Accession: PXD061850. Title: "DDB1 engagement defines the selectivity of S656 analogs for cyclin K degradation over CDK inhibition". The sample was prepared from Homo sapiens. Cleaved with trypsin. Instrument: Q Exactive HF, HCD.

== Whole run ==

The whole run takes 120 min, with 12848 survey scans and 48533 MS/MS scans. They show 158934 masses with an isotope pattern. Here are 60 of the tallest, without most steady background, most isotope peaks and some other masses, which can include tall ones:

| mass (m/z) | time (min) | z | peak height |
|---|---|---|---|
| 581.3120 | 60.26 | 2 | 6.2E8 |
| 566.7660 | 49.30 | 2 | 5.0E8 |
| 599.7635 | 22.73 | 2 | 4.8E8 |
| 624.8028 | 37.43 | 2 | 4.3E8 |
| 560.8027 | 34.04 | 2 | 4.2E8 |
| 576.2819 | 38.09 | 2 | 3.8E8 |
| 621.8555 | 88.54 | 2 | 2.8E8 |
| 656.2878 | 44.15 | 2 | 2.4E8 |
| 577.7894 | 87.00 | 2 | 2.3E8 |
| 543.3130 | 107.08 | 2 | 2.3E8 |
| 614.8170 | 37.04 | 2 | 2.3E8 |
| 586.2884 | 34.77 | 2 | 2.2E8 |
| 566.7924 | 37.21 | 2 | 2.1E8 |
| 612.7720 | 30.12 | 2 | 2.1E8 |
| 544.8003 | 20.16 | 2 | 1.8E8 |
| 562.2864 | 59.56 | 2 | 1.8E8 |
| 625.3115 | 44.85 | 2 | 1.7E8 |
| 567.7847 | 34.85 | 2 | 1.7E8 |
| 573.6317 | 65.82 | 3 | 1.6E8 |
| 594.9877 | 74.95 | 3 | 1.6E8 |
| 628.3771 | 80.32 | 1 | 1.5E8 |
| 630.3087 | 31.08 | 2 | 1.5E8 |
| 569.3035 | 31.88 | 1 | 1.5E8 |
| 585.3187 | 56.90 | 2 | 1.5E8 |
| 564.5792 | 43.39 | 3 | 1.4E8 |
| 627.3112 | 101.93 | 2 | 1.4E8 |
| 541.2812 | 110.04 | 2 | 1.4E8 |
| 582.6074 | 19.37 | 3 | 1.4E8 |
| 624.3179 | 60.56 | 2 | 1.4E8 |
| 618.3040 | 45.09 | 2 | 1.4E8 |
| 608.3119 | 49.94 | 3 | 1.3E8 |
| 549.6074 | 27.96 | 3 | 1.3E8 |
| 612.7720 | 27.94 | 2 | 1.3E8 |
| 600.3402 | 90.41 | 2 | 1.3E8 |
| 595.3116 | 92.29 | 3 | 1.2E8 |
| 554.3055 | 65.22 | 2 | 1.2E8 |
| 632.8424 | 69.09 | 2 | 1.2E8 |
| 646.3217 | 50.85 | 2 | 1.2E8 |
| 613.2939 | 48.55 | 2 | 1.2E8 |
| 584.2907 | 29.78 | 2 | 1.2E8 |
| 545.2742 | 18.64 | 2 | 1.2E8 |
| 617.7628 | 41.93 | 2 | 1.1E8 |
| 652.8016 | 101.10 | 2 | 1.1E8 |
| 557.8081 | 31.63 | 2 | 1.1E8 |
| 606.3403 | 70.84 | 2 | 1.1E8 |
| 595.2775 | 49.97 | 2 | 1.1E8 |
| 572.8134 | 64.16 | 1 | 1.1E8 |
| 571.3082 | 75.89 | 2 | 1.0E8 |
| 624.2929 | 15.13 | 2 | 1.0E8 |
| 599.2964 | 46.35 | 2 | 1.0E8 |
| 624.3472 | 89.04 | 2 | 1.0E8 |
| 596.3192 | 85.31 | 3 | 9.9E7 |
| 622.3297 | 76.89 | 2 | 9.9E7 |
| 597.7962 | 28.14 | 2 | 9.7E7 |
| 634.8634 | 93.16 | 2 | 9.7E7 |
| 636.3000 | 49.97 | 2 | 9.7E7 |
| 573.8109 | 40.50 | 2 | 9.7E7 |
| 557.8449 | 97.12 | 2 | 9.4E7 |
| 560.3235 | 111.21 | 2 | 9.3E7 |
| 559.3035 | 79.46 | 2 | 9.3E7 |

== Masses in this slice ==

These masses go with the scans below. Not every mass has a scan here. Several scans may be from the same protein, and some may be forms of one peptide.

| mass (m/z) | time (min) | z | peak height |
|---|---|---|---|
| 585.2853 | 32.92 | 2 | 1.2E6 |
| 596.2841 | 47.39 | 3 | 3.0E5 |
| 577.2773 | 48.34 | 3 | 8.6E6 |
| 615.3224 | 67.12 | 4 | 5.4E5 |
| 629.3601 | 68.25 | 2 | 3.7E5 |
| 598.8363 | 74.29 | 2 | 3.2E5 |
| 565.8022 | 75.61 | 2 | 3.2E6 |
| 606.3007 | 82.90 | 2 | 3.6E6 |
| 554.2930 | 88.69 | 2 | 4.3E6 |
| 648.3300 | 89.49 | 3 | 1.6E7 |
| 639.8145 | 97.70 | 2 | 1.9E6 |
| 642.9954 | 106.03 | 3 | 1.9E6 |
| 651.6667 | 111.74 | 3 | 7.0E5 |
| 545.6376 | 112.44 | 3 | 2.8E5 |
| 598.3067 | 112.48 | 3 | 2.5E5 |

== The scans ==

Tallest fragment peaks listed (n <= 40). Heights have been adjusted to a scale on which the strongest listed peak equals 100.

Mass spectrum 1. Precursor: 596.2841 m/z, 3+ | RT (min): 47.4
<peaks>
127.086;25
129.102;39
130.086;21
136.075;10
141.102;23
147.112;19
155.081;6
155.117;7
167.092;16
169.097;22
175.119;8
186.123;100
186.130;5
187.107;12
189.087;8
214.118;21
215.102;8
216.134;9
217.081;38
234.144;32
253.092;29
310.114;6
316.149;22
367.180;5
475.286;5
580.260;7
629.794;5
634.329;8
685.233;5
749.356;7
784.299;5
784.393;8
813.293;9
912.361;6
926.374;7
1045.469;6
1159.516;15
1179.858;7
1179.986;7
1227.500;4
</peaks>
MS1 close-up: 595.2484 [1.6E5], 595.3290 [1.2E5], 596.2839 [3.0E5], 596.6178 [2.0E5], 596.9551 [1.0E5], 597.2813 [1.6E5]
Top hit: NVTDVVNTC(cam)H(cam)DAGISK
How sure: 70%
Could also be: NVTDVVNTC(cam)HD(cam)AGISK (5%); something unlisted (25%)
The site of the modification is ambiguous.
Protein: RNA-splicing ligase RtcB homolog (RTCB, Q9Y3I0), if the peptide is right
Ions assigned, taking the likeliest candidate: 147.112 = y1 | 234.144 = y2 | 475.286 = y5 | 784.393 = y7 | 1045.469 = y9 | 1159.516 = y10 | 580.260 = y10(2+) | 629.794 = y11(2+) | 214.118 = b2 | 129.102 = y1-18 | 130.086 = y1-17 | 216.134 = y2-18 | 186.123 = a2 | 187.107 = internal DV-28 | 189.087 = internal TD-28 | 215.102 = internal DV | 217.081 = internal TD | 310.114 = internal H(cam)D | 316.149 = internal VTD

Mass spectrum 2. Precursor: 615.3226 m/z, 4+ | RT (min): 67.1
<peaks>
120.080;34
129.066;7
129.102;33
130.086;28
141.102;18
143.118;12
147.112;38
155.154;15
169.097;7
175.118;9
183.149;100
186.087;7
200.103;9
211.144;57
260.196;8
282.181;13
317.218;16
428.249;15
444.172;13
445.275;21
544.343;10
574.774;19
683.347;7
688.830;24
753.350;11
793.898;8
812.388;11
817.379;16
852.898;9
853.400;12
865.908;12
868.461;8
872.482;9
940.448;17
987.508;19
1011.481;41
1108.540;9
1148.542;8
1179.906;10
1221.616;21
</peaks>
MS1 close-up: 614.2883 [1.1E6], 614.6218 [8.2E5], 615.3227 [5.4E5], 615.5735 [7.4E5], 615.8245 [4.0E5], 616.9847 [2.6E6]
Top hit: (+26)-LAAQENRPVTDHLDEQAVQGLK
How sure: 40%
Could also be: something unlisted (60%)
Protein: Tubulin-specific chaperone D (TBCD, Q9BTW9), if the peptide is right
Ions assigned: 147.112 = y1 | 260.196 = y2 | 317.218 = y3 | 445.275 = y4 | 544.343 = y5 | 872.482 = y8 | 987.508 = y9 | 211.144 = b2 | 282.181 = b3 | 1221.616 = b11 | 793.898 = b14(2+) | 129.102 = y1-18 | 130.086 = y1-17 | 428.249 = y4-17 | 183.149 = a2 | 186.087 = internal QG | 200.103 = internal AQ | 444.172 = internal DEQA

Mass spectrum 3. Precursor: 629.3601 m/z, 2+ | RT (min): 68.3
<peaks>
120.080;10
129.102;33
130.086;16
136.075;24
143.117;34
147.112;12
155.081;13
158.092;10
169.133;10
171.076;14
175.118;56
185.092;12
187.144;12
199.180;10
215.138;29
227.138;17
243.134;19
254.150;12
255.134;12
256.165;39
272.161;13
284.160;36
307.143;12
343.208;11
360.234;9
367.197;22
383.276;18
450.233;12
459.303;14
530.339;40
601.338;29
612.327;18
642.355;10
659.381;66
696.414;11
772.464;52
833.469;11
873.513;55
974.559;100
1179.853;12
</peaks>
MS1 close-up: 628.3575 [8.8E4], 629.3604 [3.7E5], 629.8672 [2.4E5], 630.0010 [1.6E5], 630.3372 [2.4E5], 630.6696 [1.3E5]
Top hit: (+26)-ISGTTALQEALK
How sure: 40%
Could also be: something unlisted (60%)
Protein: CAP-Gly domain-containing linker protein 1 (CLIP1, P30622) (or a close relative), if the peptide is right
Ions assigned: 147.112 = y1 | 772.464 = y7 | 873.513 = y8 | 974.559 = y9 | 227.138 = b2 | 284.160 = b3 | 129.102 = y1-18 | 130.086 = y1-17 | 367.197 = b4-18 | 256.165 = a3

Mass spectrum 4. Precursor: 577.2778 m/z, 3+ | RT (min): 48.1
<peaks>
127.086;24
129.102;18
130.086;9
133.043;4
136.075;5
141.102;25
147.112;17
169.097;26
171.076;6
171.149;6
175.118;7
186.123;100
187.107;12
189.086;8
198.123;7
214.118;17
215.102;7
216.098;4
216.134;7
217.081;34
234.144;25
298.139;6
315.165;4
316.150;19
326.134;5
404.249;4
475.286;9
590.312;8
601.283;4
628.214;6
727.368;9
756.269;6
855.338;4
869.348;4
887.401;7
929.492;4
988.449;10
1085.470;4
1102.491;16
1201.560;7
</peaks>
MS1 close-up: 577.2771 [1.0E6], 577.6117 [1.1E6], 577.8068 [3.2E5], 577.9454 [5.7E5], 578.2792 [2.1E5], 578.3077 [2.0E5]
Top hit: NVTDVVNTC(cam)HDAGISK
How sure: 99%
Could also be: -
Protein: RNA-splicing ligase RtcB homolog (RTCB, Q9Y3I0)
Ions assigned: 147.112 = y1 | 234.144 = y2 | 404.249 = y4 | 475.286 = y5 | 590.312 = y6 | 727.368 = y7 | 887.401 = y8 | 988.449 = y9 | 1102.491 = y10 | 1201.560 = y11 | 601.283 = y11(2+) | 214.118 = b2 | 315.165 = b3 | 129.102 = y1-18 | 130.086 = y1-17 | 216.134 = y2-18 | 1085.470 = y10-17 | 298.139 = b3-17 | 186.123 = a2 | 187.107 = internal DV-28 | 189.086 = internal TD-28 | 215.102 = internal DV | 216.098 = internal NT | 217.081 = internal TD | 316.150 = internal VTD | 133.043 = imm C(cam)

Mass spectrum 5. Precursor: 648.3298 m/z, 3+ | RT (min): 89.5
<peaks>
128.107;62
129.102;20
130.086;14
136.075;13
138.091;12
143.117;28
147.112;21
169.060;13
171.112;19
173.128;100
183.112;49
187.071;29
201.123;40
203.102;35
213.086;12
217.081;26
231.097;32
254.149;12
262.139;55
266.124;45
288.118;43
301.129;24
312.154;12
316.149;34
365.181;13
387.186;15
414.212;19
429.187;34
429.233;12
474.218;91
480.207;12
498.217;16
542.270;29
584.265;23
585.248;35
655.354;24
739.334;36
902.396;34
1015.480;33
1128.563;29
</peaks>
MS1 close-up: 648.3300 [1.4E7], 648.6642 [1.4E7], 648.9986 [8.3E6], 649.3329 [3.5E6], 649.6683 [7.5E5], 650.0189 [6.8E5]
Top hit: VTEGLTDVILYHQPDDK
How sure: 99%
Could also be: -
Protein: Heterogeneous nuclear ribonucleoprotein Q (SYNCRIP, O60506)
Ions assigned: 147.112 = y1 | 262.139 = y2 | 474.218 = y4 | 739.334 = y6 | 902.396 = y7 | 1015.480 = y8 | 1128.563 = y9 | 201.123 = b2 | 387.186 = b4 | 129.102 = y1-18 | 130.086 = y1-17 | 584.265 = y5-18 | 585.248 = y5-17 | 183.112 = b2-18 | 312.154 = b3-18 | 173.128 = a2 | 143.117 = internal GL-28 | 169.060 = internal EG-18 | 171.112 = internal GL | 187.071 = internal EG | 203.102 = internal TE-28 | 213.086 = internal PD | 217.081 = internal TD | 231.097 = internal TE | 266.124 = internal HQ | 288.118 = internal TEG | 301.129 = internal YH | 316.149 = internal TDV | 414.212 = internal LYH | 429.187 = internal YHQ | 429.233 = internal LTDV | 542.270 = internal LYHQ | 136.075 = imm Y

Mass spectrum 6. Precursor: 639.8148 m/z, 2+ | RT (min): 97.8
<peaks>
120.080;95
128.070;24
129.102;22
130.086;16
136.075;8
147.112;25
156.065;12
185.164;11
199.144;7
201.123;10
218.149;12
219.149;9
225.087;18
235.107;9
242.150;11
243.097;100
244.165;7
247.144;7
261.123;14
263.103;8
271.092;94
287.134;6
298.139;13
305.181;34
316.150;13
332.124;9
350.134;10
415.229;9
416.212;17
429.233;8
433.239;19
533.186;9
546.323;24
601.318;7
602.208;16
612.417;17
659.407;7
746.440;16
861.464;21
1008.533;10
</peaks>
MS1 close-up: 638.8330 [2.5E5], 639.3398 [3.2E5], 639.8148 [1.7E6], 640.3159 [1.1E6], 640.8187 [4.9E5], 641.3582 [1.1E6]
Top hit: (+26)-EDFDSLLQSAK
How sure: 90%
Could also be: -
Protein: Amino acid transporter heavy chain SLC3A2 (SLC3A2, P08195)
Ions assigned: 147.112 = y1 | 218.149 = y2 | 305.181 = y3 | 433.239 = y4 | 546.323 = y5 | 659.407 = y6 | 746.440 = y7 | 861.464 = y8 | 1008.533 = y9 | 156.065 = b1 | 271.092 = b2 | 533.186 = b4 | 129.102 = y1-18 | 130.086 = y1-17 | 201.123 = y2-17 | 415.229 = y4-18 | 416.212 = y4-17 | 602.208 = b5-18 | 128.070 = a1 | 243.097 = a2 | 235.107 = internal DF-28 | 242.150 = internal LQ | 263.103 = internal DF | 287.134 = internal QSA | 298.139 = internal DSL-18 | 316.150 = internal DSL | 332.124 = internal FDS-18 | 350.134 = internal FDS | 429.233 = internal DSLL | 120.080 = imm F

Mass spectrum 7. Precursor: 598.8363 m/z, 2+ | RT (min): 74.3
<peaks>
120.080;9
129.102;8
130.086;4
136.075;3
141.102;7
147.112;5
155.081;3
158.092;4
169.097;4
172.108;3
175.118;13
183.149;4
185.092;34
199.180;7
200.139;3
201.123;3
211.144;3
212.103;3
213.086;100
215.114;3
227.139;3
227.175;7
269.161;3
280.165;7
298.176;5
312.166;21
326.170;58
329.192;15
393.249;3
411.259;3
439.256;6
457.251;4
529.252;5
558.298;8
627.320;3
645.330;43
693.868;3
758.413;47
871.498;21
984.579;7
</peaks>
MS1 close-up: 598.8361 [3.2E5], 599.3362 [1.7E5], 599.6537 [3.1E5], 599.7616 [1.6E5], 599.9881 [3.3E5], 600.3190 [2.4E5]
Top hit: (+26)-ADLLLSTQPGR
How sure: 85%
Could also be: something unlisted (15%)
Protein: Amino acid transporter heavy chain SLC3A2 (SLC3A2, P08195)
Ions assigned: 175.118 = y1 | 329.192 = y3 | 457.251 = y4 | 558.298 = y5 | 645.330 = y6 | 758.413 = y7 | 871.498 = y8 | 984.579 = y9 | 213.086 = b2 | 326.170 = b3 | 439.256 = b4 | 158.092 = y1-17 | 215.114 = y2-17 | 312.166 = y3-17 | 627.320 = y6-18 | 185.092 = a2 | 298.176 = a3 | 411.259 = a4 | 155.081 = internal PG | 199.180 = internal LL-28 | 201.123 = internal LS | 227.175 = internal LL

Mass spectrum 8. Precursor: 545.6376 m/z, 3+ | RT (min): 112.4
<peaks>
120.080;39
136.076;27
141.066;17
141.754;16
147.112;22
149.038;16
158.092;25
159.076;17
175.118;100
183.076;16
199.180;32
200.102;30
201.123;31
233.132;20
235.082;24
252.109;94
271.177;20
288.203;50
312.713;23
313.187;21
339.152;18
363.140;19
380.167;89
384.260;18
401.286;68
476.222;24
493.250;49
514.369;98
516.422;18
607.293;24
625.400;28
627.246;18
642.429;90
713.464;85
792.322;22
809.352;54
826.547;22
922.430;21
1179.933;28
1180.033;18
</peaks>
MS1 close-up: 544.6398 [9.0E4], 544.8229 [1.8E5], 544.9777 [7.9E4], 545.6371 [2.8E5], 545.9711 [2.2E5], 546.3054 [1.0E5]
Top hit: NHQINSDLAQLLLR
How sure: 99%
Could also be: -
Protein: Gamma-tubulin complex component 4 (TUBGCP4, Q9UGJ1)
Ions assigned: 175.118 = y1 | 288.203 = y2 | 401.286 = y3 | 514.369 = y4 | 642.429 = y5 | 713.464 = y6 | 826.547 = y7 | 252.109 = b2 | 380.167 = b3 | 493.250 = b4 | 607.293 = b5 | 809.352 = b7 | 922.430 = b8 | 158.092 = y1-17 | 271.177 = y2-17 | 384.260 = y3-17 | 625.400 = y5-17 | 235.082 = b2-17 | 363.140 = b3-17 | 476.222 = b4-17 | 339.152 = b6-17(2+) | 792.322 = b7-17 | 200.102 = internal AQ | 313.187 = internal LAQ

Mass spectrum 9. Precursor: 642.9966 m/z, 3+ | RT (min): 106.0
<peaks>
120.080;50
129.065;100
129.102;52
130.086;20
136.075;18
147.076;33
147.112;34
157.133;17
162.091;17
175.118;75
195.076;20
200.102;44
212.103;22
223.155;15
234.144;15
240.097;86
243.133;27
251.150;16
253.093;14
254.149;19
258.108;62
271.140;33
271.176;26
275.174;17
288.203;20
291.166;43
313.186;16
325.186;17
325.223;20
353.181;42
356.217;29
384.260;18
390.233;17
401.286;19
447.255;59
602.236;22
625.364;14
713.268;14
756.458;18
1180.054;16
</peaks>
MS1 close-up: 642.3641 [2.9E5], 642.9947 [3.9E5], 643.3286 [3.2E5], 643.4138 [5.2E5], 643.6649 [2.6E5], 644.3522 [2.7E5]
Top hit: EQLAQAMFDHIPVGVGSK
How sure: 90%
Could also be: -
Protein: RNA-splicing ligase RtcB homolog (RTCB, Q9Y3I0)
Ions assigned: 147.112 = y1 | 234.144 = y2 | 291.166 = y3 | 390.233 = y4 | 447.255 = y5 | 756.458 = y8 | 258.108 = b2 | 129.102 = y1-18 | 130.086 = y1-17 | 625.364 = y7-18 | 313.186 = y7-18(2+) | 240.097 = b2-18 | 353.181 = b3-18 | 254.149 = internal PVG | 271.140 = internal AQA | 120.080 = imm F

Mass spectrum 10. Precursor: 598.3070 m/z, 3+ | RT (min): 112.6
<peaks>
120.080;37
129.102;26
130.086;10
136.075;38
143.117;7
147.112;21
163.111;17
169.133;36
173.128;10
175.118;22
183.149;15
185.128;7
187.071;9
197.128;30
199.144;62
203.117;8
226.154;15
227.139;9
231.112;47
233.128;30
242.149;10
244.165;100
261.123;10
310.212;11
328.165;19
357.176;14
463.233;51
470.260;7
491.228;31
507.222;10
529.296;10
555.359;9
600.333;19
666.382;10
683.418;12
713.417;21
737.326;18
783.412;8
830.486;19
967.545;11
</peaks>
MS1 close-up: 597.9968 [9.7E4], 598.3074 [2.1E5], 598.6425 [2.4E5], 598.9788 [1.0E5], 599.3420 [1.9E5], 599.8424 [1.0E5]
Top hit: (+26)-FGPYYTEPVIAGLDPK
How sure: 90%
Could also be: -
Protein: Proteasome subunit beta type-3 (PSMB3, P49720)
Ions assigned: 147.112 = y1 | 244.165 = y2 | 529.296 = y5 | 600.333 = y6 | 713.417 = y7 | 231.112 = b2 | 328.165 = b3 | 491.228 = b4 | 129.102 = y1-18 | 130.086 = y1-17 | 226.154 = y2-18 | 227.139 = y2-17 | 737.326 = b6-18 | 203.117 = a2 | 463.233 = a4 | 169.133 = internal PV-28 | 185.128 = internal IA | 197.128 = internal PV | 233.128 = internal PY-28 | 242.149 = internal IAG | 261.123 = internal PY | 310.212 = internal PVI | 357.176 = internal AGLD | 120.080 = imm F | 136.075 = imm Y

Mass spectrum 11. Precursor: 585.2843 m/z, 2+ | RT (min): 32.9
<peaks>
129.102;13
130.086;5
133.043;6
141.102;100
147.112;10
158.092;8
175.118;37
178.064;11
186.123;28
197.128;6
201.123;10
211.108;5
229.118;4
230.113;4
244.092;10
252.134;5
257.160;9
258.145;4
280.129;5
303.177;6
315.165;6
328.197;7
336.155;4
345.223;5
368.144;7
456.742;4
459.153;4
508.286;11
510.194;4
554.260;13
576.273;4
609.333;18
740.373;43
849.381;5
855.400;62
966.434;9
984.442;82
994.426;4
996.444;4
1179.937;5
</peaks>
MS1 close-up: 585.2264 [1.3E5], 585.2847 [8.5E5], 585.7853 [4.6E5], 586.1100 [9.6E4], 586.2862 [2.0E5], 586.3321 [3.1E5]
Top hit: (cam)-KEDMTYAVR
How sure: 85%
Could also be: something unlisted (15%)
Protein: Serine/arginine-rich splicing factor 1 (SRSF1, Q07955)
Ions assigned: 175.118 = y1 | 345.223 = y3 | 508.286 = y4 | 609.333 = y5 | 740.373 = y6 | 855.400 = y7 | 984.442 = y8 | 186.123 = b1 | 315.165 = b2 | 158.092 = y1-17 | 257.160 = y2-17 | 328.197 = y3-17 | 966.434 = y8-18 | 576.273 = prec-18(2+) | 336.155 = internal TYA

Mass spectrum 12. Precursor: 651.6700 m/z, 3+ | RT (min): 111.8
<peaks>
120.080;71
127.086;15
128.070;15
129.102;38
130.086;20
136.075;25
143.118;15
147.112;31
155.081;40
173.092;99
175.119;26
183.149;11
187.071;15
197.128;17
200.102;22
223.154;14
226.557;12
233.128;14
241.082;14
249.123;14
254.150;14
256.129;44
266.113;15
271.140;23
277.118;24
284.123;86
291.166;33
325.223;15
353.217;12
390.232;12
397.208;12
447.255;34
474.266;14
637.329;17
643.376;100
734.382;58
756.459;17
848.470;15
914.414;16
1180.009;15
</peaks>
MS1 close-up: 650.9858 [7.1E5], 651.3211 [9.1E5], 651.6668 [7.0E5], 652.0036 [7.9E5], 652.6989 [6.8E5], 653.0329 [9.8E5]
Top hit: (+26)-EQLAQAMFDHIPVGVGSK
How sure: 40%
Could also be: something unlisted (60%)
Protein: RNA-splicing ligase RtcB homolog (RTCB, Q9Y3I0), if the peptide is right
Ions assigned: 147.112 = y1 | 291.166 = y3 | 390.232 = y4 | 447.255 = y5 | 643.376 = y7 | 756.459 = y8 | 284.123 = b2 | 397.208 = b3 | 129.102 = y1-18 | 130.086 = y1-17 | 266.113 = b2-18 | 128.070 = a1 | 256.129 = a2 | 197.128 = internal PV | 200.102 = internal AQ | 254.150 = internal PVG | 271.140 = internal AQA | 353.217 = internal PVGV | 120.080 = imm F

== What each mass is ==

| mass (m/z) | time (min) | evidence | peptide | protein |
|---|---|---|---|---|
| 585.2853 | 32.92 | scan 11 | (cam)-KEDMTYAVR | SRSF1 |
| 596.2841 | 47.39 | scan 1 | NVTDVVNTC(cam)H(cam)DAGISK (uncertain) | RTCB, if the peptide is right |
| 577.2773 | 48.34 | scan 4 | NVTDVVNTC(cam)HDAGISK | RTCB |
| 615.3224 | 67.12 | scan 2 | (+26)-LAAQENRPVTDHLDEQAVQGLK (only a guess) | TBCD, if the peptide is right |
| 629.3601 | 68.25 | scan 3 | (+26)-ISGTTALQEALK (only a guess) | CLIP1 (or a close relative), if the peptide is right |
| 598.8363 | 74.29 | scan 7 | (+26)-ADLLLSTQPGR | SLC3A2 |
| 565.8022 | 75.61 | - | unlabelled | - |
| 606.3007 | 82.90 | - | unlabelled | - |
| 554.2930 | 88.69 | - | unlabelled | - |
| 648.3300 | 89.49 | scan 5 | VTEGLTDVILYHQPDDK | SYNCRIP |
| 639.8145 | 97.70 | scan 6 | (+26)-EDFDSLLQSAK | SLC3A2 |
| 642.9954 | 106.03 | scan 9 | EQLAQAMFDHIPVGVGSK | RTCB |
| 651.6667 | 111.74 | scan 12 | (+26)-EQLAQAMFDHIPVGVGSK (only a guess) | RTCB, if the peptide is right |
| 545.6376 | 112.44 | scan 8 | NHQINSDLAQLLLR | TUBGCP4 |
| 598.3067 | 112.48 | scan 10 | (+26)-FGPYYTEPVIAGLDPK | PSMB3 |

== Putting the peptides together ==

- Scans 4 and 9: 2 peptides of RNA-splicing ligase RtcB homolog (RTCB, Q9Y3I0). These scans cover residues 141-158 and 477-492 of its 505 residues. Scans 1 and 12 may belong here too.
- Scans 6 and 7: 2 peptides of Amino acid transporter heavy chain SLC3A2 (SLC3A2, P08195). These scans cover residues 288-298 and 593-603 of its 630 residues.